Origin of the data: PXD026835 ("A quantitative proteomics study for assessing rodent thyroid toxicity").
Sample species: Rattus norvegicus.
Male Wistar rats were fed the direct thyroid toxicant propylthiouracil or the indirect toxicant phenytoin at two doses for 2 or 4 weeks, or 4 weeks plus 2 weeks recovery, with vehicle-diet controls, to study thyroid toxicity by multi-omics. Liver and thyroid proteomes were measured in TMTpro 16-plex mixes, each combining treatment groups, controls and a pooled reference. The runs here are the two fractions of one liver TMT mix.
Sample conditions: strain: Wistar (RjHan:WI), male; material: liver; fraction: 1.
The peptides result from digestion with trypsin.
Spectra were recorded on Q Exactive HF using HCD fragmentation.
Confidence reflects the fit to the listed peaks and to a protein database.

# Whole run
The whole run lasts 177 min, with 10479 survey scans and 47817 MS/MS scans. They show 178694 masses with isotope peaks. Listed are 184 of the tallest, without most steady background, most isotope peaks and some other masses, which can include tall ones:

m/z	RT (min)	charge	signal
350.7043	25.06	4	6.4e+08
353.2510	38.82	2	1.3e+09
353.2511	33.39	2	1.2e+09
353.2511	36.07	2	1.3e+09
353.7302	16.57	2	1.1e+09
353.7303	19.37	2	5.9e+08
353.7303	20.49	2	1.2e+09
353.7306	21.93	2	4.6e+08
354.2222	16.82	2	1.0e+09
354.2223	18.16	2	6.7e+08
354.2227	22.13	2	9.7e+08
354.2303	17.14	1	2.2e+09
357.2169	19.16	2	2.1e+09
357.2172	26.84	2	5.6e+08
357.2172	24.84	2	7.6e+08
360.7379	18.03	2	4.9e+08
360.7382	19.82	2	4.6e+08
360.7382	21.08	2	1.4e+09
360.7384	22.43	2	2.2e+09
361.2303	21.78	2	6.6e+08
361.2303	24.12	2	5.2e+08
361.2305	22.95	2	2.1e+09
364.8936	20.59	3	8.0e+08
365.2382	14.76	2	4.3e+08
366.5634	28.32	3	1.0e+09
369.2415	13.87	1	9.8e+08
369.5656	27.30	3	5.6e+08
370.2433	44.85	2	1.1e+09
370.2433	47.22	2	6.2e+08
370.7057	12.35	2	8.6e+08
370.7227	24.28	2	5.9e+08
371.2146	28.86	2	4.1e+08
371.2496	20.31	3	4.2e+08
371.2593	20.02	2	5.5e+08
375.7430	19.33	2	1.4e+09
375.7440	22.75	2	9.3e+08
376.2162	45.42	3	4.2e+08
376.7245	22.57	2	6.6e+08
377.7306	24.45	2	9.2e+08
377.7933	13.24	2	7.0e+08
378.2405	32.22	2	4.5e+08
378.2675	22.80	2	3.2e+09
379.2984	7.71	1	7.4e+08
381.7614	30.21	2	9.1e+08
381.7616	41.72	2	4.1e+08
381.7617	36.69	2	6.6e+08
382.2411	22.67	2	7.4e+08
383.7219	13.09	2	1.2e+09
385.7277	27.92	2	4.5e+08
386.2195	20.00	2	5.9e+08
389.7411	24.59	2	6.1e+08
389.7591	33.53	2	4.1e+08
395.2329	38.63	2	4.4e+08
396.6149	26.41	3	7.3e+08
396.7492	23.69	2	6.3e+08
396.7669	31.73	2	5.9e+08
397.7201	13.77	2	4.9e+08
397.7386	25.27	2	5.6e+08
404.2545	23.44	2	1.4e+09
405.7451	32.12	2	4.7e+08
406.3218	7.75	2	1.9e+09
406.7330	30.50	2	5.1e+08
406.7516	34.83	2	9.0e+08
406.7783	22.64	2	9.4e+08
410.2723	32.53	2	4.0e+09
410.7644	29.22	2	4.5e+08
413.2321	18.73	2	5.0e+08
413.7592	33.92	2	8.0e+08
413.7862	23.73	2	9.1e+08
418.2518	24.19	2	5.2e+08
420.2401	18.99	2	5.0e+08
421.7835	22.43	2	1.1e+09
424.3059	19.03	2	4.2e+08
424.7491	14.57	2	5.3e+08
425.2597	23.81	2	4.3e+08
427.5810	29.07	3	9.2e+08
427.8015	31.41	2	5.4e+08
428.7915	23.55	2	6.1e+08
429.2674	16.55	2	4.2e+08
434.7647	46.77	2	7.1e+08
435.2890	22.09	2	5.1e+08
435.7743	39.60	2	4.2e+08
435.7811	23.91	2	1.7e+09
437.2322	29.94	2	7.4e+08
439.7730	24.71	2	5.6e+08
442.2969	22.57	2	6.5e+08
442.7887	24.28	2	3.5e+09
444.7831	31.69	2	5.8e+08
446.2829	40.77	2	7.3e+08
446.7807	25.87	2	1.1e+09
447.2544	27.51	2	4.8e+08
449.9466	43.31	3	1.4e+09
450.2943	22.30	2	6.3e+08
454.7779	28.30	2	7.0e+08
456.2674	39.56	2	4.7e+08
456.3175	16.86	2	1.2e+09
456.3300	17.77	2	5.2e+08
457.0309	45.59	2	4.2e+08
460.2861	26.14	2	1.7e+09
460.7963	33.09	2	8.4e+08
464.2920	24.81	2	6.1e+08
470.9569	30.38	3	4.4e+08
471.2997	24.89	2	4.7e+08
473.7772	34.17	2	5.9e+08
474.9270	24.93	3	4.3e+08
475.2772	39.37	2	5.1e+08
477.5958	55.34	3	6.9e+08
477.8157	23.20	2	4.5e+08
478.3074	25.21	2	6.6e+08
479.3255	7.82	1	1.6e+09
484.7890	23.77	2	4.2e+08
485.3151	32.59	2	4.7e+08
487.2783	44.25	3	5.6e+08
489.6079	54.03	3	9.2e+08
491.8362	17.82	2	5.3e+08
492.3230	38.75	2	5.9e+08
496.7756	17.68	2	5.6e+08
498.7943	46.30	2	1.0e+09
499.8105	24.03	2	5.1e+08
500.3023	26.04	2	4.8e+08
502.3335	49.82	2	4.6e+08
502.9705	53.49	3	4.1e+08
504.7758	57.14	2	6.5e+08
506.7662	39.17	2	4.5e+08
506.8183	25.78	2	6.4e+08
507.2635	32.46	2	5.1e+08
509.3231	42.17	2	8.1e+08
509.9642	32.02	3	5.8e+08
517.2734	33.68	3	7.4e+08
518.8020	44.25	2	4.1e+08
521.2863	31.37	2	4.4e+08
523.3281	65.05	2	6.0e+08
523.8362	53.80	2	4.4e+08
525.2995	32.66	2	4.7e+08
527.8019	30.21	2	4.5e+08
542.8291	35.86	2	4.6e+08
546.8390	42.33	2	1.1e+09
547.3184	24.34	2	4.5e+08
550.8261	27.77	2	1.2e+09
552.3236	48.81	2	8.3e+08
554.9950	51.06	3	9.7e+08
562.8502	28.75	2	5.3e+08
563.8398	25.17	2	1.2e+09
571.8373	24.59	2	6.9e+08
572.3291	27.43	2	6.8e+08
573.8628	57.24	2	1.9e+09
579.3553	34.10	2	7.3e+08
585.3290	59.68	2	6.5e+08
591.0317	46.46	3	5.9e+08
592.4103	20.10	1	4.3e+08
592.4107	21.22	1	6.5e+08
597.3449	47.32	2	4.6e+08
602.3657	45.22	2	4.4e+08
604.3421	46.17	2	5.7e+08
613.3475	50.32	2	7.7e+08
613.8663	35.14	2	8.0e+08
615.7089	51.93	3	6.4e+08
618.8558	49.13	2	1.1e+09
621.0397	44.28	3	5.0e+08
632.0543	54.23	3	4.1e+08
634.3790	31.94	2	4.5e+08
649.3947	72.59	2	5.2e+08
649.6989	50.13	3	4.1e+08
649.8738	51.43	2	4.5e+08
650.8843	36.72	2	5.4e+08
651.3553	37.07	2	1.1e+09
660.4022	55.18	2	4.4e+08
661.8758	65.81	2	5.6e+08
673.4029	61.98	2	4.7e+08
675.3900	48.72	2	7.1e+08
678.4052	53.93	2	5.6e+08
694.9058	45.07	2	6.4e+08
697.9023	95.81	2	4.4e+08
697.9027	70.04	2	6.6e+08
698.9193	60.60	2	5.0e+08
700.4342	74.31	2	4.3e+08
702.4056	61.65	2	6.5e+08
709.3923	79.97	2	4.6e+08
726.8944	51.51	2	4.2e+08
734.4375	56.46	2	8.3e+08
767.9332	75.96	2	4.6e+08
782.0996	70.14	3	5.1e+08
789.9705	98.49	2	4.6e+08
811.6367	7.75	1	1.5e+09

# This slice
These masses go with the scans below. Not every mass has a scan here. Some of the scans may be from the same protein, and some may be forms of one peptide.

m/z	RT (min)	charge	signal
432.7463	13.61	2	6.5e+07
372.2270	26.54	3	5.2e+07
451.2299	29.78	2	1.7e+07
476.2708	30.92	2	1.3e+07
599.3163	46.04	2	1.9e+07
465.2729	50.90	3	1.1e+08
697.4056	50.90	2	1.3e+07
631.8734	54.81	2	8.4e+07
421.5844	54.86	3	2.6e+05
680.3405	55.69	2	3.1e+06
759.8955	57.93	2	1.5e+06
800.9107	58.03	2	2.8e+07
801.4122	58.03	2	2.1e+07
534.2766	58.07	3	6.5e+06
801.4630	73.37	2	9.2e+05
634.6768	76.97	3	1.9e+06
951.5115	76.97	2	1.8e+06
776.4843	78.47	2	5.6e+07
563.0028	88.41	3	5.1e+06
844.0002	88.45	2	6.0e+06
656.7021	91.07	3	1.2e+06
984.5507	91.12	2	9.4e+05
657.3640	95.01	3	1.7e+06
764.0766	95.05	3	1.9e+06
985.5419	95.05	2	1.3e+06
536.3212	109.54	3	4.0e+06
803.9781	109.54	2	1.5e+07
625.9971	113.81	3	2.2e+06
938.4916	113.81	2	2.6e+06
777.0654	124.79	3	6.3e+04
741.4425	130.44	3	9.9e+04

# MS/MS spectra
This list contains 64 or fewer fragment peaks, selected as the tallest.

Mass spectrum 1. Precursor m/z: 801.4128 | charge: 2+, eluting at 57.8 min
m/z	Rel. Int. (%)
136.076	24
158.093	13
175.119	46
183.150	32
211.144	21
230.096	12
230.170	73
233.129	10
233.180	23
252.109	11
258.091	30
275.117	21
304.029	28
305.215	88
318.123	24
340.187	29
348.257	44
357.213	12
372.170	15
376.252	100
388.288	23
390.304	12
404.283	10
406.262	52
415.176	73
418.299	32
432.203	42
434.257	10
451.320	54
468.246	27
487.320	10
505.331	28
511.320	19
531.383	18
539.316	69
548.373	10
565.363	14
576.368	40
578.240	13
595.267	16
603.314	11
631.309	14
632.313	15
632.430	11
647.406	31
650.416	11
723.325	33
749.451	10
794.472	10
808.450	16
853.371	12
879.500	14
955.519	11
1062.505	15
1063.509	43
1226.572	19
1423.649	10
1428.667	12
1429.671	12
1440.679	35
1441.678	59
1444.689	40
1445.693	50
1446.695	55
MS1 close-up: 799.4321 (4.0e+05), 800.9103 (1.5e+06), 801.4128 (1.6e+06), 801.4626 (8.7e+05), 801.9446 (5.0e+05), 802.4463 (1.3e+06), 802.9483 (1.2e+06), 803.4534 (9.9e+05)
Best candidate: (+304.21)-AYPIEQYPC(+57.02)R via the M+1 peak
Conf.: 0.99
Protein: Urocanate hydratase (Uroc1, D3ZIC2)
Marked peaks:
| m/z | ion |
|---|---|
| 175.119 | y1 |
| 432.203 | y3 |
| 595.267 | y4 |
| 723.325 | y5 |
| 1062.505 | y8 |
| 376.252 | b1 |
| 539.316 | b2 |
| 749.451 | b4 |
| 158.093 | y1-NH3 |
| 318.123 | y2-NH3 |
| 415.176 | y3-NH3 |
| 578.240 | y4-NH3 |
| 348.257 | a1 |
| 511.320 | a2 |
| 340.187 | int PIE |
| 468.246 | int PIEQ |
| 631.309 | int PIEQY |
| 136.076 | immonium Y |
| 305.215 | cleaved tag |
| 632.313 | int PIEQY M+1 |
| 1063.509 | y8 M+1 |

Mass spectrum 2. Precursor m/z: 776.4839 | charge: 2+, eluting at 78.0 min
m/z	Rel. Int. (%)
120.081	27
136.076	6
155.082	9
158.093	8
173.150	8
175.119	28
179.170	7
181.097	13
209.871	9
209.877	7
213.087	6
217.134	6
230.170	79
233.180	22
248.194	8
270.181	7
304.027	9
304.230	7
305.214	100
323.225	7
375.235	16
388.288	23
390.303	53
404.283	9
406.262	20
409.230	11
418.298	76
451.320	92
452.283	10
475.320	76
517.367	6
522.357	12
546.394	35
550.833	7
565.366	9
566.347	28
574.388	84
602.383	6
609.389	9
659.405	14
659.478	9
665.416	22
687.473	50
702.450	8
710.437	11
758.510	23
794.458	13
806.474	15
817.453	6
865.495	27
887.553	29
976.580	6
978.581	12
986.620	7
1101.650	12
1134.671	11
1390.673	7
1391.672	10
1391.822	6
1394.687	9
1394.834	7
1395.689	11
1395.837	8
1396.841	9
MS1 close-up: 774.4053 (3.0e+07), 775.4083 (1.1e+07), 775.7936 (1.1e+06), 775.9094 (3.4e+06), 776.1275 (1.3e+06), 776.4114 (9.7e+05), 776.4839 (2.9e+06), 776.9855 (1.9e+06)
Best candidate: (+304.21)-IGVIAEVDK(+304.21)
Conf.: 0.99
Protein: Urocanate hydratase (Uroc1, D3ZIC2)
Marked peaks:
| m/z | ion |
|---|---|
| 451.320 | y1 |
| 566.347 | y2 |
| 665.416 | y3 |
| 794.458 | y4 |
| 865.495 | y5 |
| 978.581 | y6 |
| 1134.671 | y8 |
| 418.298 | b1 |
| 475.320 | b2 |
| 574.388 | b3 |
| 687.473 | b4 |
| 758.510 | b5 |
| 887.553 | b6 |
| 986.620 | b7 |
| 1101.650 | b8 |
| 390.303 | a1 |
| 546.394 | a3 |
| 659.478 | a4 |
| 270.181 | int GVI |
| 305.214 | cleaved tag |

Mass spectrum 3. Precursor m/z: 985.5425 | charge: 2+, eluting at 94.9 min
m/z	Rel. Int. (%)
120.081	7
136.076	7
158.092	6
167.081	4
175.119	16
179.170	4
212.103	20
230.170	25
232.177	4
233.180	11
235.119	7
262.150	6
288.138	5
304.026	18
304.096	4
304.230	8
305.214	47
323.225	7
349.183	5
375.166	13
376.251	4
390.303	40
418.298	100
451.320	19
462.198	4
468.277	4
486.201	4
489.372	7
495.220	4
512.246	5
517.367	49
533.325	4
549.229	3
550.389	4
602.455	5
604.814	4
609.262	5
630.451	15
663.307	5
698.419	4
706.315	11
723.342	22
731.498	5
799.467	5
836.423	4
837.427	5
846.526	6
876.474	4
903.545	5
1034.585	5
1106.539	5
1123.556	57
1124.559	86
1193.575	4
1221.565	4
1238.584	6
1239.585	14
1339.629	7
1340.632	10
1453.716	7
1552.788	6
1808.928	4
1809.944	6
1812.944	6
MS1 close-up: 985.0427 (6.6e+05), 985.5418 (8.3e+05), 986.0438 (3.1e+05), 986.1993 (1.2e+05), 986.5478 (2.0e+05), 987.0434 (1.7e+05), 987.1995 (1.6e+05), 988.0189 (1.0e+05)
Best candidate: (+304.21)-LVITN(+0.98)GMVIPNYSSR via the M+1 peak
Conf.: 0.90
Protein: Urocanate hydratase (Uroc1, D3ZIC2)
Marked peaks:
| m/z | ion |
|---|---|
| 175.119 | y1 |
| 262.150 | y2 |
| 349.183 | y3 |
| 512.246 | y4 |
| 723.342 | y6 |
| 836.423 | y7 |
| 1123.556 | y10 |
| 1238.584 | y11 |
| 1339.629 | y12 |
| 418.298 | b1 |
| 517.367 | b2 |
| 630.451 | b3 |
| 731.498 | b4 |
| 846.526 | b5 |
| 903.545 | b6 |
| 1034.585 | b7 |
| 158.092 | y1-NH3 |
| 495.220 | y4-NH3 |
| 609.262 | y5-NH3 |
| 706.315 | y6-NH3 |
| 1106.539 | y10-NH3 |
| 1221.565 | y11-NH3 |
| 390.303 | a1 |
| 489.372 | a2 |
| 602.455 | a3 |
| 212.103 | int PN |
| 288.138 | int GMV |
| 304.096 | int N(+0.98)GM |
| 375.166 | int PNY |
| 462.198 | int PNYS |
| 549.229 | int PNYSS |
| 136.076 | immonium Y |
| 305.214 | cleaved tag |
| 837.427 | y7 M+1 |
| 1124.559 | y10 M+1 |
| 1239.585 | y11 M+1 |
| 1340.632 | y12 M+1 |

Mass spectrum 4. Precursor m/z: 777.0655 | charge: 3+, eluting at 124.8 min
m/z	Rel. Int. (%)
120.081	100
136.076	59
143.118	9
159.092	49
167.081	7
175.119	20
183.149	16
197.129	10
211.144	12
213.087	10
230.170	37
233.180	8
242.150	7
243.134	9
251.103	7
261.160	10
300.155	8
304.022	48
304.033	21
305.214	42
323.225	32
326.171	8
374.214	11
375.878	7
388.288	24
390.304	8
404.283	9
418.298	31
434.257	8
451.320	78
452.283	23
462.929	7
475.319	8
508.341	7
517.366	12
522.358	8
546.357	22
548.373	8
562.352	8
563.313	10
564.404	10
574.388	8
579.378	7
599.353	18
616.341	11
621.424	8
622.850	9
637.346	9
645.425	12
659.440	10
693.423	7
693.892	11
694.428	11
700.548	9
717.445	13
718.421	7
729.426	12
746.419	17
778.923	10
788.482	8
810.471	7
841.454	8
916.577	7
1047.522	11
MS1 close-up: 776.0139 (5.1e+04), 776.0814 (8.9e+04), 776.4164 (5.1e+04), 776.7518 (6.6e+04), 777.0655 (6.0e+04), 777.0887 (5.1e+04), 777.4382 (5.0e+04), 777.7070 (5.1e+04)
Best candidate: (+304.21)-FFFWDYGNAFLLEAQR via the M+1 peak
Conf.: 0.85
Protein: Urocanate hydratase (Uroc1, D3ZIC2)
Marked peaks:
| m/z | ion |
|---|---|
| 175.119 | y1 |
| 374.214 | y3 |
| 616.341 | y5 |
| 729.426 | y6 |
| 452.283 | b1 |
| 599.353 | b2 |
| 746.419 | b3 |
| 1047.522 | b5 |
| 718.421 | a3 |
| 120.081 | immonium F |
| 136.076 | immonium Y |
| 159.092 | immonium W |
| 305.214 | cleaved tag |

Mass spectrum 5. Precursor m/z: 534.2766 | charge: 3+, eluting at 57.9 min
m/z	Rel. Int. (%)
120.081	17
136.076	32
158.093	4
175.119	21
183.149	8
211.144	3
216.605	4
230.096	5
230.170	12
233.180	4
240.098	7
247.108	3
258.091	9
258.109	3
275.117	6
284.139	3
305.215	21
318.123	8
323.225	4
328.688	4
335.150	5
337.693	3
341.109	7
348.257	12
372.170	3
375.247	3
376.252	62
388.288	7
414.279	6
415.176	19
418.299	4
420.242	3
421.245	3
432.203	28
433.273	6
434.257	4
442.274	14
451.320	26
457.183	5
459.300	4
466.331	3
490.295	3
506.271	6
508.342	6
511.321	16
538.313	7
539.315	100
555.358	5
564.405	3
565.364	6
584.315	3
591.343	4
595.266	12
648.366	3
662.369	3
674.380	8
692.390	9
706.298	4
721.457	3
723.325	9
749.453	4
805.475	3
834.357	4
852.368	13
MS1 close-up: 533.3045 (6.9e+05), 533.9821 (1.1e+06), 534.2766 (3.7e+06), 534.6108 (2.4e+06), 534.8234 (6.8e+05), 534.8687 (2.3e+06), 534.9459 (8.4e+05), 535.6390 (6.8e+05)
Best candidate: (+304.21)-AYPIEQYPC(+57.02)R
Conf.: 0.99
Protein: Urocanate hydratase (Uroc1, D3ZIC2)
Marked peaks:
| m/z | ion |
|---|---|
| 175.119 | y1 |
| 335.150 | y2 |
| 432.203 | y3 |
| 216.605 | y3++ |
| 595.266 | y4 |
| 723.325 | y5 |
| 852.368 | y6 |
| 376.252 | b1 |
| 539.315 | b2 |
| 749.453 | b4 |
| 158.093 | y1-NH3 |
| 318.123 | y2-NH3 |
| 415.176 | y3-NH3 |
| 706.298 | y5-NH3 |
| 834.357 | y6-H2O |
| 348.257 | a1 |
| 511.321 | a2 |
| 721.457 | a4 |
| 183.149 | int PI-CO |
| 211.144 | int PI |
| 230.096 | int PC(+57.02)-CO |
| 240.098 | int EQ-H2O |
| 258.091 | int PC(+57.02) |
| 258.109 | int EQ |
| 136.076 | immonium Y |
| 305.215 | cleaved tag |

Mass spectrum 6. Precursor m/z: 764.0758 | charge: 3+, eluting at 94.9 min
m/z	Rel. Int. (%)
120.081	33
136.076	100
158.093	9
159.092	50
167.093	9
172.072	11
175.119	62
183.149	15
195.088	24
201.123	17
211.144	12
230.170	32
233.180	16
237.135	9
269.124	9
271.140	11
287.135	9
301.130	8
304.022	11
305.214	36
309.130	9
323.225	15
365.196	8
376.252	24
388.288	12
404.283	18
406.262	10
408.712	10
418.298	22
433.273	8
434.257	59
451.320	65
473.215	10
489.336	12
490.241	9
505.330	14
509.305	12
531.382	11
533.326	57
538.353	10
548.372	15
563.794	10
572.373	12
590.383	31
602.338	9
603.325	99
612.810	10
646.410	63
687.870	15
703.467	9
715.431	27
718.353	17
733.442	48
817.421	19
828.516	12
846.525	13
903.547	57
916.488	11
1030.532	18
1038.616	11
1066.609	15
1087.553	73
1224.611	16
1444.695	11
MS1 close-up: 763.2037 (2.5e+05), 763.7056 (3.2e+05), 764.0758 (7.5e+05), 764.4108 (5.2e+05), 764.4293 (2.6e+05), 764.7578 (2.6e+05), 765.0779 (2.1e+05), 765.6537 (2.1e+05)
Best candidate: (+304.21)-EVLSLGYHGNVVDLWER
Conf.: 0.99
Protein: Urocanate hydratase (Uroc1, D3ZIC2)
Marked peaks:
| m/z | ion |
|---|---|
| 175.119 | y1 |
| 490.241 | y3 |
| 603.325 | y4 |
| 718.353 | y5 |
| 817.421 | y6 |
| 916.488 | y7 |
| 1030.532 | y8 |
| 1087.553 | y9 |
| 1224.611 | y10 |
| 612.810 | y10++ |
| 1444.695 | y12 |
| 434.257 | b1 |
| 533.326 | b2 |
| 646.410 | b3 |
| 733.442 | b4 |
| 846.525 | b5 |
| 903.547 | b6 |
| 1066.609 | b7 |
| 602.338 | b8++ |
| 687.870 | b10++ |
| 158.093 | y1-NH3 |
| 287.135 | y2-NH3 |
| 473.215 | y3-NH3 |
| 715.431 | b4-H2O |
| 828.516 | b5-H2O |
| 406.262 | a1 |
| 505.330 | a2 |
| 1038.616 | a7 |
| 167.093 | int HG-CO |
| 172.072 | int GN |
| 195.088 | int HG |
| 201.123 | int LS |
| 271.140 | int GNV |
| 301.130 | int YH |
| 309.130 | int HGN |
| 136.076 | immonium Y |
| 159.092 | immonium W |
| 305.214 | cleaved tag |

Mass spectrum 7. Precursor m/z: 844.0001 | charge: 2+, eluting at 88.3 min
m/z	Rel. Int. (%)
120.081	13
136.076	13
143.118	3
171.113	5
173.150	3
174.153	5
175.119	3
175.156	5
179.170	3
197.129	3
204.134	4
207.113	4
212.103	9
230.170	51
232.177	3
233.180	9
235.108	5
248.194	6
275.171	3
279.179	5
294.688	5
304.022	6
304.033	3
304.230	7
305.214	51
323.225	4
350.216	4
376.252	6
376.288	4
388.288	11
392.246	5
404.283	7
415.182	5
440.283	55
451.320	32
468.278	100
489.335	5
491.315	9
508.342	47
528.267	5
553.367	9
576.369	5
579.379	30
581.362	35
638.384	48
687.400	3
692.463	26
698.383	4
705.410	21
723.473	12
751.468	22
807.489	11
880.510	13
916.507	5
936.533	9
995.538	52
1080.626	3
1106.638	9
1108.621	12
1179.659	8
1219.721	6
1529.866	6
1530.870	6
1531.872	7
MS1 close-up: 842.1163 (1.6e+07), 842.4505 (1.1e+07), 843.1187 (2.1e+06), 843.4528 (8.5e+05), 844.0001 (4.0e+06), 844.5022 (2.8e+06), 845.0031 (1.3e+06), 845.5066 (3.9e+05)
Best candidate: (+304.21)-YLGIEDLAGK(+304.21)
Conf.: 0.99
Protein: Urocanate hydratase (Uroc1, D3ZIC2)
Marked peaks:
| m/z | ion |
|---|---|
| 451.320 | y1 |
| 508.342 | y2 |
| 579.379 | y3 |
| 692.463 | y4 |
| 807.489 | y5 |
| 936.533 | y6 |
| 1106.638 | y8 |
| 1219.721 | y9 |
| 468.278 | b1 |
| 581.362 | b2 |
| 638.384 | b3 |
| 751.468 | b4 |
| 880.510 | b5 |
| 995.538 | b6 |
| 1108.621 | b7 |
| 1179.659 | b8 |
| 491.315 | y2-NH3 |
| 440.283 | a1 |
| 553.367 | a2 |
| 723.473 | a4 |
| 1080.626 | a7 |
| 143.118 | int LG-CO |
| 171.113 | int LG |
| 415.182 | int GIED |
| 136.076 | immonium Y |
| 305.214 | cleaved tag |

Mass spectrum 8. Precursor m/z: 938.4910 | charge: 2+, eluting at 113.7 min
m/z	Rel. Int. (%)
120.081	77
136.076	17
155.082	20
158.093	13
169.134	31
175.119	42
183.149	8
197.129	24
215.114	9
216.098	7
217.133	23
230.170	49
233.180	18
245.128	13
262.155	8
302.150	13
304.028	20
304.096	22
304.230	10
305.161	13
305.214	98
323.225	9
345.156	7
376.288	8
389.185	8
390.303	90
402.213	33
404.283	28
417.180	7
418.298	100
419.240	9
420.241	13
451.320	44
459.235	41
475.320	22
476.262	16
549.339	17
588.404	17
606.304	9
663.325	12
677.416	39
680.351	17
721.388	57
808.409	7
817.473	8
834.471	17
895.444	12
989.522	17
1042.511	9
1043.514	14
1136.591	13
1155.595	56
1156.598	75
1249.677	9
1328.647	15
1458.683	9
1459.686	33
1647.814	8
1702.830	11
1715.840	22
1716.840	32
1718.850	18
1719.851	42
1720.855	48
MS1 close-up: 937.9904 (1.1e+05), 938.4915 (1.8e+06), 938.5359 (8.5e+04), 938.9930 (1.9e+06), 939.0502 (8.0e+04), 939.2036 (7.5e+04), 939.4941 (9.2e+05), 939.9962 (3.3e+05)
Best candidate: (+304.21)-IMGDIFSQGFGPFR
Conf.: 0.99
Protein: Urocanate hydratase (Uroc1, D3ZIC2)
Marked peaks:
| m/z | ion |
|---|---|
| 175.119 | y1 |
| 419.240 | y3 |
| 476.262 | y4 |
| 680.351 | y6 |
| 808.409 | y7 |
| 895.444 | y8 |
| 1042.511 | y9 |
| 1155.595 | y10 |
| 1458.683 | y13 |
| 418.298 | b1 |
| 549.339 | b2 |
| 721.388 | b4 |
| 834.471 | b5 |
| 158.093 | y1-NH3 |
| 305.161 | y2-NH3 |
| 402.213 | y3-NH3 |
| 459.235 | y4-NH3 |
| 606.304 | y5-NH3 |
| 663.325 | y6-NH3 |
| 390.303 | a1 |
| 155.082 | int GP |
| 216.098 | int SQ |
| 217.133 | int PF-CO |
| 245.128 | int PF |
| 302.150 | int FGP |
| 304.096 | int MGD |
| 417.180 | int MGDI |
| 120.081 | immonium F |
| 305.214 | cleaved tag |
| 1156.598 | y10 M+1 |

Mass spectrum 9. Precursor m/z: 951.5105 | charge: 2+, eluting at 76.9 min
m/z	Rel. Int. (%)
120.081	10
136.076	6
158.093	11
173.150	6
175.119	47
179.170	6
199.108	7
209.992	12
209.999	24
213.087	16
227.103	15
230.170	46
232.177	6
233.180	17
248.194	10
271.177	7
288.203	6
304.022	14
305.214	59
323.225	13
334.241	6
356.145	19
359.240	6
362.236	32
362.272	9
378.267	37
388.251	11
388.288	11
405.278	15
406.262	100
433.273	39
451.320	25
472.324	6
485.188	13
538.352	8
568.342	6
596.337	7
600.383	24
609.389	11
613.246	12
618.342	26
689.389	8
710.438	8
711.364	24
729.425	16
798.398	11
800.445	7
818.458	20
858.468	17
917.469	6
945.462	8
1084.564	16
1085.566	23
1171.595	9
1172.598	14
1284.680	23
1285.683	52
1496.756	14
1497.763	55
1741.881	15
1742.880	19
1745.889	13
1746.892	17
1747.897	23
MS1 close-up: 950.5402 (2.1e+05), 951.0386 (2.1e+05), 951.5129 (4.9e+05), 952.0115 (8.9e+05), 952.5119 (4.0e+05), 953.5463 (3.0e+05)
Best candidate: (+304.21)-TPDLSPEEEQLALR
Conf.: 0.99
Protein: Urocanate hydratase (Uroc1, D3ZIC2)
Marked peaks:
| m/z | ion |
|---|---|
| 175.119 | y1 |
| 288.203 | y2 |
| 359.240 | y3 |
| 472.324 | y4 |
| 600.383 | y5 |
| 729.425 | y6 |
| 858.468 | y7 |
| 1084.564 | y9 |
| 1171.595 | y10 |
| 1284.680 | y11 |
| 1496.756 | y13 |
| 406.262 | b1 |
| 618.342 | b3 |
| 818.458 | b5 |
| 158.093 | y1-NH3 |
| 271.177 | y2-NH3 |
| 800.445 | b5-H2O |
| 378.267 | a1 |
| 356.145 | int PEE |
| 485.188 | int PEEE |
| 613.246 | int PEEEQ |
| 305.214 | cleaved tag |

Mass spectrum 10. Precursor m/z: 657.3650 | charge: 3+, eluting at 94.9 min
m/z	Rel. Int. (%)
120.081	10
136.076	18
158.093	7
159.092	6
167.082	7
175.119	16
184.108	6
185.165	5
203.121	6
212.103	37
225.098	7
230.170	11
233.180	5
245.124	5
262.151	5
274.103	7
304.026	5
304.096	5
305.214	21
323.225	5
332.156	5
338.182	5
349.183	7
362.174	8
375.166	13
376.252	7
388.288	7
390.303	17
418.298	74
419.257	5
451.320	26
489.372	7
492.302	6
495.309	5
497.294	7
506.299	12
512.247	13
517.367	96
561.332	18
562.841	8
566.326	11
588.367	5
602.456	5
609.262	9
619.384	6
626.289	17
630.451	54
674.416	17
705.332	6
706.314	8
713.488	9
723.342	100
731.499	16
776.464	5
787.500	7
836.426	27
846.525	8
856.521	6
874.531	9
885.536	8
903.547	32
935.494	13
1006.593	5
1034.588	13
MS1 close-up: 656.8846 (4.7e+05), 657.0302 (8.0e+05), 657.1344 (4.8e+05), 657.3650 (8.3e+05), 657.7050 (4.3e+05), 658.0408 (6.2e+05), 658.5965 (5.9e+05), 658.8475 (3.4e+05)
Best candidate: (+304.21)-LVITN(+0.98)GMVIPNYSSR via the M+1 peak
Conf.: 0.90
Protein: Urocanate hydratase (Uroc1, D3ZIC2)
Marked peaks:
| m/z | ion |
|---|---|
| 175.119 | y1 |
| 262.151 | y2 |
| 349.183 | y3 |
| 512.247 | y4 |
| 626.289 | y5 |
| 723.342 | y6 |
| 362.174 | y6++ |
| 836.426 | y7 |
| 935.494 | y8 |
| 418.298 | b1 |
| 517.367 | b2 |
| 630.451 | b3 |
| 731.499 | b4 |
| 846.525 | b5 |
| 903.547 | b6 |
| 1034.588 | b7 |
| 158.093 | y1-NH3 |
| 245.124 | y2-NH3 |
| 332.156 | y3-NH3 |
| 609.262 | y5-NH3 |
| 705.332 | y6-H2O |
| 706.314 | y6-NH3 |
| 713.488 | b4-H2O |
| 885.536 | b6-H2O |
| 390.303 | a1 |
| 489.372 | a2 |
| 602.456 | a3 |
| 1006.593 | a7 |
| 184.108 | int PN-CO |
| 212.103 | int PN |
| 274.103 | int TN(+0.98)G |
| 304.096 | int N(+0.98)GM |
| 375.166 | int PNY |
| 136.076 | immonium Y |
| 305.214 | cleaved tag |

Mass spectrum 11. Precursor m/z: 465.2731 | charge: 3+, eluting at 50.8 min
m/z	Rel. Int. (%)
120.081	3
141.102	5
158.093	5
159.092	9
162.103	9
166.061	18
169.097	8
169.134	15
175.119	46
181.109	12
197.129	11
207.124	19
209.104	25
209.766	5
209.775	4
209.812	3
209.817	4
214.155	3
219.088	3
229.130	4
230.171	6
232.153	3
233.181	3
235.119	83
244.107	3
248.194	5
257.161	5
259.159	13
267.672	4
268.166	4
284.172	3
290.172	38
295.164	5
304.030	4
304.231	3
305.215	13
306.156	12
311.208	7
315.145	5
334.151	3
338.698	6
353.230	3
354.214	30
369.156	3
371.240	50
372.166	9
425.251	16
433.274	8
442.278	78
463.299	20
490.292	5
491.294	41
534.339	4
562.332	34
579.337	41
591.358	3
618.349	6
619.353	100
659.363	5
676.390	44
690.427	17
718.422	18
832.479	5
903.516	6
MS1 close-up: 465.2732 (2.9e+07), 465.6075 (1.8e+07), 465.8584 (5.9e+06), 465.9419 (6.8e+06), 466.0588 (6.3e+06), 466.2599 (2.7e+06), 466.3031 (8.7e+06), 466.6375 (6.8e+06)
Best candidate: (+304.21)-WAGVPHAPVR
Conf.: 0.99
Protein: Urocanate hydratase (Uroc1, D3ZIC2)
Marked peaks:
| m/z | ion |
|---|---|
| 175.119 | y1 |
| 371.240 | y3 |
| 442.278 | y4 |
| 579.337 | y5 |
| 290.172 | y5++ |
| 676.390 | y6 |
| 338.698 | y6++ |
| 259.159 | y7+++ |
| 832.479 | y8 |
| 903.516 | y9 |
| 491.294 | b1 |
| 562.332 | b2 |
| 619.353 | b3 |
| 718.422 | b4 |
| 158.093 | y1-NH3 |
| 257.161 | y2-NH3 |
| 353.230 | y3-H2O |
| 354.214 | y3-NH3 |
| 425.251 | y4-NH3 |
| 659.363 | y6-NH3 |
| 463.299 | a1 |
| 534.339 | a2 |
| 591.358 | a3 |
| 690.427 | a4 |
| 141.102 | int AP-CO |
| 169.097 | int AP |
| 169.134 | int VP-CO |
| 181.109 | int HA-CO |
| 197.129 | int VP |
| 207.124 | int PH-CO |
| 209.104 | int HA |
| 235.119 | int PH |
| 268.166 | int APV |
| 306.156 | int PHA |
| 159.092 | immonium W |
| 305.215 | cleaved tag |

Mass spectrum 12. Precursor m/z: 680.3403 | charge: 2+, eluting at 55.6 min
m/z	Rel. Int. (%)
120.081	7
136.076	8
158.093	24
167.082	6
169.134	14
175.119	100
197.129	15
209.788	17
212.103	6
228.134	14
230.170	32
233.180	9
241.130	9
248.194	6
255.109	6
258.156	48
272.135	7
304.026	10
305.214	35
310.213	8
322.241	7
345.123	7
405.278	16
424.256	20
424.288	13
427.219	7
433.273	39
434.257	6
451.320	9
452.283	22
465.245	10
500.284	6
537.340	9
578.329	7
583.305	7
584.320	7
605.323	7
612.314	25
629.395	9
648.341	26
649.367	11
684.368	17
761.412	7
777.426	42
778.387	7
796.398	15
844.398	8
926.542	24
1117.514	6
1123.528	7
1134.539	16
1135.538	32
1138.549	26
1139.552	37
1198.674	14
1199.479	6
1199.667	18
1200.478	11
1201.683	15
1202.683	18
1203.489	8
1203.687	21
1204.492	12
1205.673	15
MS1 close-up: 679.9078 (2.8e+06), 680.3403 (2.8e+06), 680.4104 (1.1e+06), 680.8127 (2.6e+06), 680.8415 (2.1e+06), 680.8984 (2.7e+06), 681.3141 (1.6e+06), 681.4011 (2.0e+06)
Best candidate: (+304.21)-FC(+57.02)PSIEM(+15.99)R
Conf.: 0.98
Protein: Urocanate hydratase (Uroc1, D3ZIC2)
Marked peaks:
| m/z | ion |
|---|---|
| 175.119 | y1 |
| 452.283 | b1 |
| 612.314 | b2 |
| 796.398 | b4 |
| 158.093 | y1-NH3 |
| 258.156 | y2-CH4SO |
| 500.284 | y4-CH4SO |
| 684.368 | y6-CH4SO |
| 844.398 | y7-CH4SO |
| 778.387 | b4-H2O |
| 424.288 | a1 |
| 584.320 | a2 |
| 648.341 | precursor-CH4SO++ |
| 345.123 | int C(+57.02)PS |
| 427.219 | int PSIE |
| 120.081 | immonium F |
| 305.214 | cleaved tag |

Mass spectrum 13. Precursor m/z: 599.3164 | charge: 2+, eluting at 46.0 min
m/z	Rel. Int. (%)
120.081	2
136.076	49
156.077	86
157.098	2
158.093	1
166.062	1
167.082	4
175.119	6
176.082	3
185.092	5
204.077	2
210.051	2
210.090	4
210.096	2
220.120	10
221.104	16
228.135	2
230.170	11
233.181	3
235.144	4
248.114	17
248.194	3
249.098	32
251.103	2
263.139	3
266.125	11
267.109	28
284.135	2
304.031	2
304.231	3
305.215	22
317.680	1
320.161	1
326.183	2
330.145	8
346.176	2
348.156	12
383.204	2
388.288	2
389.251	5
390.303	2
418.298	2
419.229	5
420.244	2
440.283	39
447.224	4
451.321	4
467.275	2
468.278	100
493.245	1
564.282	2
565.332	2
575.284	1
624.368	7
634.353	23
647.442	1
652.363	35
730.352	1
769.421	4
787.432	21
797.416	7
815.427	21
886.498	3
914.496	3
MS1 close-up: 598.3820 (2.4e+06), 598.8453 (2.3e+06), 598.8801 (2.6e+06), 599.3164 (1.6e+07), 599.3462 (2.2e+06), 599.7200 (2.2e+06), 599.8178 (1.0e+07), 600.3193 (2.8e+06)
Best candidate: (+304.21)-YPSYVQH
Conf.: 0.99
Protein: Urocanate hydratase (Uroc1, D3ZIC2)
Marked peaks:
| m/z | ion |
|---|---|
| 156.077 | y1 |
| 284.135 | y2 |
| 383.204 | y3 |
| 730.352 | y6 |
| 468.278 | b1 |
| 565.332 | b2 |
| 652.363 | b3 |
| 815.427 | b4 |
| 914.496 | b5 |
| 266.125 | y2-H2O |
| 267.109 | y2-NH3 |
| 634.353 | b3-H2O |
| 797.416 | b4-H2O |
| 440.283 | a1 |
| 624.368 | a3 |
| 787.432 | a4 |
| 886.498 | a5 |
| 157.098 | int PS-CO |
| 167.082 | int PS-H2O |
| 185.092 | int PS |
| 228.135 | int VQ |
| 235.144 | int YV-CO |
| 251.103 | int SY |
| 263.139 | int YV |
| 330.145 | int PSY-H2O |
| 348.156 | int PSY |
| 447.224 | int PSYV |
| 575.284 | int PSYVQ |
| 136.076 | immonium Y |
| 305.215 | cleaved tag |

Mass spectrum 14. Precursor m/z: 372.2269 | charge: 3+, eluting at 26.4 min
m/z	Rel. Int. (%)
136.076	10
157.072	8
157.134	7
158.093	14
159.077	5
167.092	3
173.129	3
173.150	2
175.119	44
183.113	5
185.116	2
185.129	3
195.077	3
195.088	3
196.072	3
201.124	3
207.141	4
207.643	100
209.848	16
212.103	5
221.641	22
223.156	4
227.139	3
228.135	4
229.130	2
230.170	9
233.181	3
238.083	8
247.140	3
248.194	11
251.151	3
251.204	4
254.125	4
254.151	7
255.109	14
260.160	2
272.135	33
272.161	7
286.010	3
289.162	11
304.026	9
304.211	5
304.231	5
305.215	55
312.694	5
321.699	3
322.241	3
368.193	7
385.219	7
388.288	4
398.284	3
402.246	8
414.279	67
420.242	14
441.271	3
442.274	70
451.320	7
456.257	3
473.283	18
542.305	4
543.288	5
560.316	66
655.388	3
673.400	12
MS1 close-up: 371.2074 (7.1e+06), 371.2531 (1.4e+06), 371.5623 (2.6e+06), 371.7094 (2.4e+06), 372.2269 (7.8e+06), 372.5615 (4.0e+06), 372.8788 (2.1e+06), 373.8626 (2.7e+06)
Best candidate: (+304.21)-HISAINR
Conf.: 0.99
Protein: Urocanate hydratase (Uroc1, D3ZIC2)
Marked peaks:
| m/z | ion |
|---|---|
| 175.119 | y1 |
| 289.162 | y2 |
| 402.246 | y3 |
| 473.283 | y4 |
| 560.316 | y5 |
| 673.400 | y6 |
| 442.274 | b1 |
| 221.641 | b1++ |
| 321.699 | b3++ |
| 158.093 | y1-NH3 |
| 272.135 | y2-NH3 |
| 385.219 | y3-NH3 |
| 456.257 | y4-NH3 |
| 542.305 | y5-H2O |
| 543.288 | y5-NH3 |
| 655.388 | y6-H2O |
| 312.694 | b3-H2O++ |
| 414.279 | a1 |
| 157.134 | int AI-CO |
| 159.077 | int SA |
| 173.129 | int IS-CO |
| 183.113 | int IS-H2O |
| 185.129 | int AI |
| 201.124 | int IS |
| 228.135 | int IN |
| 254.151 | int ISA-H2O |
| 272.161 | int ISA |
| 305.215 | cleaved tag |

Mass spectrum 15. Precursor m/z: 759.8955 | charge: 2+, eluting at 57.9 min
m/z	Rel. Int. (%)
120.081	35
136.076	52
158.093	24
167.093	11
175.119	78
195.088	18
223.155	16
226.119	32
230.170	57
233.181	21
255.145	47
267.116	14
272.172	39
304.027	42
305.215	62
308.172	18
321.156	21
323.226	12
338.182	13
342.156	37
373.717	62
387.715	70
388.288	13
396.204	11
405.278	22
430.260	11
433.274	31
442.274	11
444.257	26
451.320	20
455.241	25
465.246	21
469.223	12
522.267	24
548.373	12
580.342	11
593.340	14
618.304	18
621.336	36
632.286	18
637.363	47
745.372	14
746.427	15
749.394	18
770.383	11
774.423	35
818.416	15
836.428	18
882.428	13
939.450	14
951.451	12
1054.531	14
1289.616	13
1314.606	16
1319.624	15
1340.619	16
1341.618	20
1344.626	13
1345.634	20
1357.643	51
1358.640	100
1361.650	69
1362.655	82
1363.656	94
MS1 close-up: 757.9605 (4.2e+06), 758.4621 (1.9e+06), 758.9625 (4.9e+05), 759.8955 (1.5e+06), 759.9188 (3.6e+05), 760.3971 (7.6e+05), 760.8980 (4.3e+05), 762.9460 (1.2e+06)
Best candidate: (+304.21)-QFGHIYMYR
Conf.: 0.99
Protein: Urocanate hydratase (Uroc1, D3ZIC2)
Marked peaks:
| m/z | ion |
|---|---|
| 175.119 | y1 |
| 338.182 | y2 |
| 469.223 | y3 |
| 632.286 | y4 |
| 745.372 | y5 |
| 882.428 | y6 |
| 939.450 | y7 |
| 433.274 | b1 |
| 580.342 | b2 |
| 637.363 | b3 |
| 774.423 | b4 |
| 387.715 | b4++ |
| 444.257 | b5++ |
| 158.093 | y1-NH3 |
| 321.156 | y2-NH3 |
| 405.278 | a1 |
| 746.427 | a4 |
| 308.172 | int GHI |
| 342.156 | int FGH |
| 455.241 | int FGHI |
| 120.081 | immonium F |
| 136.076 | immonium Y |
| 305.215 | cleaved tag |

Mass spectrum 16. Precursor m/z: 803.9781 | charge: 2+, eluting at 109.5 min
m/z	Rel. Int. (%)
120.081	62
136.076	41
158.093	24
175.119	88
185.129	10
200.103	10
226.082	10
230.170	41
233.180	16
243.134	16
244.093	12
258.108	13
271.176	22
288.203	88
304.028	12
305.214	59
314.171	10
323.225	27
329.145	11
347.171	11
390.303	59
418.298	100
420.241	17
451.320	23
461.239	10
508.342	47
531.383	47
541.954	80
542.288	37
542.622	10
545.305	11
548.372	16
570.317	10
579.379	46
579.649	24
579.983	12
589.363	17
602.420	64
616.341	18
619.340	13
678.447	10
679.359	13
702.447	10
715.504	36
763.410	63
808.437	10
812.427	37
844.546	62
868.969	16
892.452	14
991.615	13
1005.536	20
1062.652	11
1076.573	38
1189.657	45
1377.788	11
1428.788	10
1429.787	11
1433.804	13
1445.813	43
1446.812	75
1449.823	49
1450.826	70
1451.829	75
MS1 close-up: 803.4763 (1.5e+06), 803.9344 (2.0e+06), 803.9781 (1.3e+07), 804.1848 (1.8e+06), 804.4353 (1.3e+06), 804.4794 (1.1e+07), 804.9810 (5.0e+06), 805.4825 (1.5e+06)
Best candidate: (+304.21)-LLALEFAQELR
Conf.: 0.99
Protein: Urocanate hydratase (Uroc1, D3ZIC2)
Marked peaks:
| m/z | ion |
|---|---|
| 175.119 | y1 |
| 288.203 | y2 |
| 545.305 | y4 |
| 616.341 | y5 |
| 763.410 | y6 |
| 892.452 | y7 |
| 1005.536 | y8 |
| 1076.573 | y9 |
| 1189.657 | y10 |
| 418.298 | b1 |
| 531.383 | b2 |
| 602.420 | b3 |
| 715.504 | b4 |
| 844.546 | b5 |
| 991.615 | b6 |
| 1062.652 | b7 |
| 158.093 | y1-NH3 |
| 271.176 | y2-NH3 |
| 390.303 | a1 |
| 185.129 | int LA |
| 200.103 | int AQ |
| 243.134 | int LE |
| 258.108 | int QE |
| 314.171 | int ALE |
| 329.145 | int AQE |
| 347.171 | int FAQ |
| 461.239 | int ALEF |
| 120.081 | immonium F |
| 305.214 | cleaved tag |

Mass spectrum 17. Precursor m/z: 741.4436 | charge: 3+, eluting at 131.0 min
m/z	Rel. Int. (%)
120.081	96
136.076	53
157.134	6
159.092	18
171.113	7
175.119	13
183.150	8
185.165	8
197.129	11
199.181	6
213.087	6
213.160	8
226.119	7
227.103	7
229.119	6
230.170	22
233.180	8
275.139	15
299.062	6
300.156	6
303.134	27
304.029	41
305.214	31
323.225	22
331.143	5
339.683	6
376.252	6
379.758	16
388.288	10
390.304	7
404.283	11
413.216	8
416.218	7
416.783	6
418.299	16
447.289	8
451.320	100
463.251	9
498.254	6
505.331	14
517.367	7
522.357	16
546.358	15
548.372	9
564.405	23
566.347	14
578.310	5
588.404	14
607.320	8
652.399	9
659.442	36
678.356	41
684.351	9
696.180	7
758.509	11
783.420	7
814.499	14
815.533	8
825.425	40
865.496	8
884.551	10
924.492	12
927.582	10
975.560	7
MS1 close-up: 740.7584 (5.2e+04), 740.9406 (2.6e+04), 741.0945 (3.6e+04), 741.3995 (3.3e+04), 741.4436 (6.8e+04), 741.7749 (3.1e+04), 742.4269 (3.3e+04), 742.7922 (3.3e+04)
Against scan 2, this peptide measures about 670.36 Da heavier. The peaks in common include scan 2's y1, y2 and y5.
Best candidate: (+304.21)-AAVIVGC(+57.02)IGVIAEVDK(+304.21)
Conf.: 0.99
Protein: Urocanate hydratase (Uroc1, D3ZIC2)
Marked peaks:
| m/z | ion |
|---|---|
| 451.320 | y1 |
| 566.347 | y2 |
| 865.496 | y5 |
| 376.252 | b1 |
| 447.289 | b2 |
| 546.358 | b3 |
| 659.442 | b4 |
| 758.509 | b5 |
| 815.533 | b6 |
| 975.560 | b7 |
| 300.156 | int AEV |
| 331.143 | int GC(+57.02)I |
| 305.214 | cleaved tag |
Probable second peptide in the scan: (+304.21)-GMGGAFVLVLYDEIK(+304.21) (3+, m/z 740.76): y2 564.405, b4 607.320, b5 678.356, b6 825.425, b7 924.492

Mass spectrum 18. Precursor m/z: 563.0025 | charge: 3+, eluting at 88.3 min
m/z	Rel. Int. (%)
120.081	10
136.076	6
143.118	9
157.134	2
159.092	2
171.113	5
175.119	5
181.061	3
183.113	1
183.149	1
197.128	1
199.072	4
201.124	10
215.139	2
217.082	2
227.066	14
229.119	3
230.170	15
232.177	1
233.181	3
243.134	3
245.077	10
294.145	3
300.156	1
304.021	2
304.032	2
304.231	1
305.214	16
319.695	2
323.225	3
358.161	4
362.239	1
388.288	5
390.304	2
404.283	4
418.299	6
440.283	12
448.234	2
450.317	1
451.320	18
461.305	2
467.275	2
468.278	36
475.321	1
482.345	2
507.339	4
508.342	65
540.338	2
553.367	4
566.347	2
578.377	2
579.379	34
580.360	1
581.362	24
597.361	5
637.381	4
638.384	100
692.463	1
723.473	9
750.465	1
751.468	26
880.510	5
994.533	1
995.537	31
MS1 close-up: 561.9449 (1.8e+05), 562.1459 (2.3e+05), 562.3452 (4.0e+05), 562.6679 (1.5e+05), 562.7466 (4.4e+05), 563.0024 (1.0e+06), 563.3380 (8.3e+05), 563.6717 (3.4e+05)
Same neutral mass as scan 7, in a different charge state and at about the same time. The peaks in common include scan 7's b3, b4, b5, b6, y1, y2, y3 and y4.
Best candidate: (+304.21)-YLGIEDLAGK(+304.21)
Conf.: 0.99
Protein: Urocanate hydratase (Uroc1, D3ZIC2)
Marked peaks:
| m/z | ion |
|---|---|
| 451.320 | y1 |
| 508.342 | y2 |
| 579.379 | y3 |
| 692.463 | y4 |
| 468.278 | b1 |
| 581.362 | b2 |
| 638.384 | b3 |
| 751.468 | b4 |
| 880.510 | b5 |
| 995.537 | b6 |
| 440.283 | a1 |
| 553.367 | a2 |
| 723.473 | a4 |
| 143.118 | int LG-CO |
| 171.113 | int LG |
| 201.124 | int DL-CO |
| 215.139 | int IE-CO |
| 217.082 | int ED-CO |
| 227.066 | int ED-H2O |
| 229.119 | int DL |
| 243.134 | int IE |
| 245.077 | int ED |
| 300.156 | int GIE |
| 358.161 | int IED |
| 136.076 | immonium Y |
| 305.214 | cleaved tag |

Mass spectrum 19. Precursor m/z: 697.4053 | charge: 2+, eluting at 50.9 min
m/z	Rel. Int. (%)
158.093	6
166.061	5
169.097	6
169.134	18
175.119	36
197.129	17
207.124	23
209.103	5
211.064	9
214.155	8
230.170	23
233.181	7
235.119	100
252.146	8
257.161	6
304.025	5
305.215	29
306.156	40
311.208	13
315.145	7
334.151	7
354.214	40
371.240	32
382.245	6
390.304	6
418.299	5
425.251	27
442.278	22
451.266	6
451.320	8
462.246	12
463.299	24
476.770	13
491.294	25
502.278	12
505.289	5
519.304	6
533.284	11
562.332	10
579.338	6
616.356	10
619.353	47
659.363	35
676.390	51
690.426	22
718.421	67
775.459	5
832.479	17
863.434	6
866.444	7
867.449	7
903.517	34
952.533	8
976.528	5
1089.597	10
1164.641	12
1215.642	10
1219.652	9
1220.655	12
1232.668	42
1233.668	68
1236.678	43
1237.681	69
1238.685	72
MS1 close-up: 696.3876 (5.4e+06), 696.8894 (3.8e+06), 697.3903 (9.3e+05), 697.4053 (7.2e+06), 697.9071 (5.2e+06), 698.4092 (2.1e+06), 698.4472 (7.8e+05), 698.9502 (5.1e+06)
Same neutral mass as scan 11, at another charge and at about the same time. The peaks in common include that scan's b4, y1, y3, y4, y5, y6, y8 and y9.
Best candidate: (+304.21)-WAGVPHAPVR
Conf.: 0.99
Protein: Urocanate hydratase (Uroc1, D3ZIC2)
Marked peaks:
| m/z | ion |
|---|---|
| 175.119 | y1 |
| 371.240 | y3 |
| 442.278 | y4 |
| 579.338 | y5 |
| 676.390 | y6 |
| 775.459 | y7 |
| 832.479 | y8 |
| 903.517 | y9 |
| 491.294 | b1 |
| 562.332 | b2 |
| 619.353 | b3 |
| 718.421 | b4 |
| 952.533 | b6 |
| 476.770 | b6++ |
| 158.093 | y1-NH3 |
| 257.161 | y2-NH3 |
| 354.214 | y3-NH3 |
| 425.251 | y4-NH3 |
| 659.363 | y6-NH3 |
| 463.299 | a1 |
| 690.426 | a4 |
| 306.156 | int PHA |
| 502.278 | int PHAPV |
| 305.215 | cleaved tag |

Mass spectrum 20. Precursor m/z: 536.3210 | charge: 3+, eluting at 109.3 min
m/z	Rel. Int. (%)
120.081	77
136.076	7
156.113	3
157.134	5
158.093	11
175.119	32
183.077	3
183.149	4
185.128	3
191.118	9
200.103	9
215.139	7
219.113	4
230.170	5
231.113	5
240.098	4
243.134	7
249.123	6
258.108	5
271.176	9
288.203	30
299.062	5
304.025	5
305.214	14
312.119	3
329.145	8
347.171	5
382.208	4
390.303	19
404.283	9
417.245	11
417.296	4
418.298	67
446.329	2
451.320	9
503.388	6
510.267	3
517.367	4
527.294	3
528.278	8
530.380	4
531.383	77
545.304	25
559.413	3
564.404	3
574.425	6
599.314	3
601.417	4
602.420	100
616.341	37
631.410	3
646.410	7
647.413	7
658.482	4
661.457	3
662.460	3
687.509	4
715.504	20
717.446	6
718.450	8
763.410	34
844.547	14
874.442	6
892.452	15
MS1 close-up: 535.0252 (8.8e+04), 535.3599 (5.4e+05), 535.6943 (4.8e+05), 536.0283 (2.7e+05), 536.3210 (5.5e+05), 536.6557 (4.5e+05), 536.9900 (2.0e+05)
Same neutral mass as scan 16, in a different charge state and at about the same time. Recurring here: scan 16's b4, b5, y1, y2, y4, y5, y6 and y7.
Best candidate: (+304.21)-LLALEFAQELR
Conf.: 0.99
Protein: Urocanate hydratase (Uroc1, D3ZIC2)
Marked peaks:
| m/z | ion |
|---|---|
| 175.119 | y1 |
| 288.203 | y2 |
| 417.245 | y3 |
| 545.304 | y4 |
| 616.341 | y5 |
| 763.410 | y6 |
| 382.208 | y6++ |
| 892.452 | y7 |
| 418.298 | b1 |
| 531.383 | b2 |
| 602.420 | b3 |
| 715.504 | b4 |
| 844.547 | b5 |
| 158.093 | y1-NH3 |
| 271.176 | y2-NH3 |
| 527.294 | y4-H2O |
| 528.278 | y4-NH3 |
| 599.314 | y5-NH3 |
| 874.442 | y7-H2O |
| 390.303 | a1 |
| 503.388 | a2 |
| 574.425 | a3 |
| 687.509 | a4 |
| 157.134 | int LA-CO |
| 185.128 | int LA |
| 191.118 | int FA-CO |
| 200.103 | int AQ |
| 215.139 | int LE-CO |
| 219.113 | int FA |
| 240.098 | int QE-H2O |
| 243.134 | int LE |
| 258.108 | int QE |
| 329.145 | int AQE |
| 347.171 | int FAQ |
| 120.081 | immonium F |
| 305.214 | cleaved tag |

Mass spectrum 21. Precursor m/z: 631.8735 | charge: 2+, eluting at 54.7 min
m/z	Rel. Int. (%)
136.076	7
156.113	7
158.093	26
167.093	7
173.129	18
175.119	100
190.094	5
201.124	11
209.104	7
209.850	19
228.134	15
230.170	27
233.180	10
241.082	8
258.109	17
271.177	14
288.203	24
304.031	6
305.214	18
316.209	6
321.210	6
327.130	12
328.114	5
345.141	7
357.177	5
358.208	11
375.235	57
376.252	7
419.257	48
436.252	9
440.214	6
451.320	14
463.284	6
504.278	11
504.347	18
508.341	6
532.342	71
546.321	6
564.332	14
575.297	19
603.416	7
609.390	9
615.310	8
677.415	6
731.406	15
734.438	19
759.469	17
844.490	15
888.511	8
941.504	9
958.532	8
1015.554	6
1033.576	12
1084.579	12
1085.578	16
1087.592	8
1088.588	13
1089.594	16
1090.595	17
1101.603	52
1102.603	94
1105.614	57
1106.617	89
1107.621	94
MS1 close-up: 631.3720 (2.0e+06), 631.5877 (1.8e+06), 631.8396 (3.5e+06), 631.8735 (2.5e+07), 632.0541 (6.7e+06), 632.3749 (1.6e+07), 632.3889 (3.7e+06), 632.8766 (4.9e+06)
Best candidate: (+304.21)-NLVQESLR
Conf.: 0.99
Protein: Urocanate hydratase (Uroc1, D3ZIC2)
Marked peaks:
| m/z | ion |
|---|---|
| 175.119 | y1 |
| 288.203 | y2 |
| 375.235 | y3 |
| 504.278 | y4 |
| 731.406 | y6 |
| 844.490 | y7 |
| 419.257 | b1 |
| 532.342 | b2 |
| 759.469 | b4 |
| 888.511 | b5 |
| 158.093 | y1-NH3 |
| 271.177 | y2-NH3 |
| 358.208 | y3-NH3 |
| 615.310 | y5-NH3 |
| 504.347 | a2 |
| 603.416 | a3 |
| 327.130 | int QES-H2O |
| 345.141 | int QES |
| 357.177 | int VQE |
| 305.214 | cleaved tag |

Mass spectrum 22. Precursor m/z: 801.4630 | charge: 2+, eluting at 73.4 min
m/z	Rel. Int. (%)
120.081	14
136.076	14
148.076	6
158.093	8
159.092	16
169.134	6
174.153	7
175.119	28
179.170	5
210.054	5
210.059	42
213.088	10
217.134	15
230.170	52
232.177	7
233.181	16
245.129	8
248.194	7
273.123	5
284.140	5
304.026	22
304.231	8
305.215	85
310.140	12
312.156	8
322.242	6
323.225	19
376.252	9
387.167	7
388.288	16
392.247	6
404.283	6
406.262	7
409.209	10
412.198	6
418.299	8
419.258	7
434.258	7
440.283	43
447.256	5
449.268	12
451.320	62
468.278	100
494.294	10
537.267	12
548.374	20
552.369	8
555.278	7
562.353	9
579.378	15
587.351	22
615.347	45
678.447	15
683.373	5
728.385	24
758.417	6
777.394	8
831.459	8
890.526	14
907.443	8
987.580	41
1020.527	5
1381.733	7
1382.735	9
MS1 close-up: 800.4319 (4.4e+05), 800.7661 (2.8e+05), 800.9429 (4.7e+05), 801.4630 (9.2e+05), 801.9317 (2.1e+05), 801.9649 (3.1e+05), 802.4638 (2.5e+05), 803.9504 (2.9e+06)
Best candidate: (+304.21)-YFPPDVQK(+304.21)
Conf.: 0.99
Protein: Urocanate hydratase (Uroc1, D3ZIC2)
Marked peaks:
| m/z | ion |
|---|---|
| 451.320 | y1 |
| 579.378 | y2 |
| 678.447 | y3 |
| 890.526 | y5 |
| 987.580 | y6 |
| 494.294 | y6++ |
| 468.278 | b1 |
| 615.347 | b2 |
| 562.353 | y2-NH3 |
| 440.283 | a1 |
| 587.351 | a2 |
| 310.140 | int PPD |
| 312.156 | int PDV |
| 409.209 | int PPDV |
| 537.267 | int PPDVQ |
| 120.081 | immonium F |
| 136.076 | immonium Y |
| 305.215 | cleaved tag |

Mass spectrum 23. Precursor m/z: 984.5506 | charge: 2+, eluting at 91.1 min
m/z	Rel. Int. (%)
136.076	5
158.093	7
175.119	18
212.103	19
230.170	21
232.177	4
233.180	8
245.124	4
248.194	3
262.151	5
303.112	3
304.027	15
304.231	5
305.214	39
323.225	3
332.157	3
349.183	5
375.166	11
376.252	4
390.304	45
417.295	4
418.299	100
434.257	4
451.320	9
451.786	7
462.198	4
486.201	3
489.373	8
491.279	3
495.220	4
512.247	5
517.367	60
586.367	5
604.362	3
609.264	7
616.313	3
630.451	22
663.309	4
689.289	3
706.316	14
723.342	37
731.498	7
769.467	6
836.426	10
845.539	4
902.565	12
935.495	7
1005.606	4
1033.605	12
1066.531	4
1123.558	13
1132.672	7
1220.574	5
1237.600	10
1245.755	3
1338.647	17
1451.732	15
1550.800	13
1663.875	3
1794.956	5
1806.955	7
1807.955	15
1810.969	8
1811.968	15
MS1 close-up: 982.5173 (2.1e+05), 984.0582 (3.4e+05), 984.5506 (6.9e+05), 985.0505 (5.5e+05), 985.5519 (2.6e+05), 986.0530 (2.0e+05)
Best candidate: (+304.21)-LVITNGMVIPNYSSR
Conf.: 0.99
Protein: Urocanate hydratase (Uroc1, D3ZIC2)
Marked peaks:
| m/z | ion |
|---|---|
| 175.119 | y1 |
| 262.151 | y2 |
| 349.183 | y3 |
| 512.247 | y4 |
| 723.342 | y6 |
| 836.426 | y7 |
| 935.495 | y8 |
| 1066.531 | y9 |
| 1123.558 | y10 |
| 1237.600 | y11 |
| 1338.647 | y12 |
| 1451.732 | y13 |
| 1550.800 | y14 |
| 418.299 | b1 |
| 517.367 | b2 |
| 630.451 | b3 |
| 731.498 | b4 |
| 845.539 | b5 |
| 902.565 | b6 |
| 1033.605 | b7 |
| 1132.672 | b8 |
| 1245.755 | b9 |
| 158.093 | y1-NH3 |
| 245.124 | y2-NH3 |
| 332.157 | y3-NH3 |
| 495.220 | y4-NH3 |
| 609.264 | y5-NH3 |
| 706.316 | y6-NH3 |
| 1220.574 | y11-NH3 |
| 390.304 | a1 |
| 489.373 | a2 |
| 1005.606 | a7 |
| 212.103 | int PN |
| 303.112 | int NGM |
| 375.166 | int PNY |
| 462.198 | int PNYS |
| 136.076 | immonium Y |
| 305.214 | cleaved tag |

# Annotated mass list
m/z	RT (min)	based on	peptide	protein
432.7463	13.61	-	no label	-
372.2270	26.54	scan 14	(+304.21)-HISAINR	Uroc1
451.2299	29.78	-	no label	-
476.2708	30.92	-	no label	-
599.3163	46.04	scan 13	(+304.21)-YPSYVQH	Uroc1
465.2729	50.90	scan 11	(+304.21)-WAGVPHAPVR	Uroc1
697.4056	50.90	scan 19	(+304.21)-WAGVPHAPVR	Uroc1
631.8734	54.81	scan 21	(+304.21)-NLVQESLR	Uroc1
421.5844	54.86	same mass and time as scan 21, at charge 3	(+304.21)-NLVQESLR	Uroc1
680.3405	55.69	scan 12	(+304.21)-FC(+57.02)PSIEM(+15.99)R	Uroc1
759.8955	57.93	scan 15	(+304.21)-QFGHIYMYR	Uroc1
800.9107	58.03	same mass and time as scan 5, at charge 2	(+304.21)-AYPIEQYPC(+57.02)R	Uroc1
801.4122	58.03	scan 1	(+304.21)-AYPIEQYPC(+57.02)R via the M+1 peak	Uroc1
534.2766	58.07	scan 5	(+304.21)-AYPIEQYPC(+57.02)R	Uroc1
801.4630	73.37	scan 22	(+304.21)-YFPPDVQK(+304.21)	Uroc1
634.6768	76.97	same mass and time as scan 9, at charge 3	(+304.21)-TPDLSPEEEQLALR	Uroc1
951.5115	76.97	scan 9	(+304.21)-TPDLSPEEEQLALR	Uroc1
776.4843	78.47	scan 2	(+304.21)-IGVIAEVDK(+304.21)	Uroc1
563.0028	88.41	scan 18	(+304.21)-YLGIEDLAGK(+304.21)	Uroc1
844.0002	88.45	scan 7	(+304.21)-YLGIEDLAGK(+304.21)	Uroc1
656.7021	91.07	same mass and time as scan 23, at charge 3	(+304.21)-LVITNGMVIPNYSSR	Uroc1
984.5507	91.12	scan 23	(+304.21)-LVITNGMVIPNYSSR	Uroc1
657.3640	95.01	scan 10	(+304.21)-LVITN(+0.98)GMVIPNYSSR via the M+1 peak	Uroc1
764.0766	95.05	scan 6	(+304.21)-EVLSLGYHGNVVDLWER	Uroc1
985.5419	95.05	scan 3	(+304.21)-LVITN(+0.98)GMVIPNYSSR via the M+1 peak	Uroc1
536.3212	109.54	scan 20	(+304.21)-LLALEFAQELR	Uroc1
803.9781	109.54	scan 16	(+304.21)-LLALEFAQELR	Uroc1
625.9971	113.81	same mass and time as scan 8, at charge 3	(+304.21)-IMGDIFSQGFGPFR	Uroc1
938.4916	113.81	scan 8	(+304.21)-IMGDIFSQGFGPFR	Uroc1
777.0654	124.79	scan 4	(+304.21)-FFFWDYGNAFLLEAQR via the M+1 peak	Uroc1
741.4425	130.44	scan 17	(+304.21)-AAVIVGC(+57.02)IGVIAEVDK(+304.21)	Uroc1

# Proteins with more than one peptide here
- Scans 1, 2, 3, 4, 5, 6, 7, 8, 9, 10, 11, 12, 13, 14, 15, 16, 17, 18, 19, 20, 21, 22 and 23: 17 peptides of Urocanate hydratase (Uroc1, D3ZIC2). These scans cover residues 23-46, 51-96, 174-188, 233-242, 259-274, 308-324, 377-384, 386-392, 398-413 and 430-450 of its 676 residues.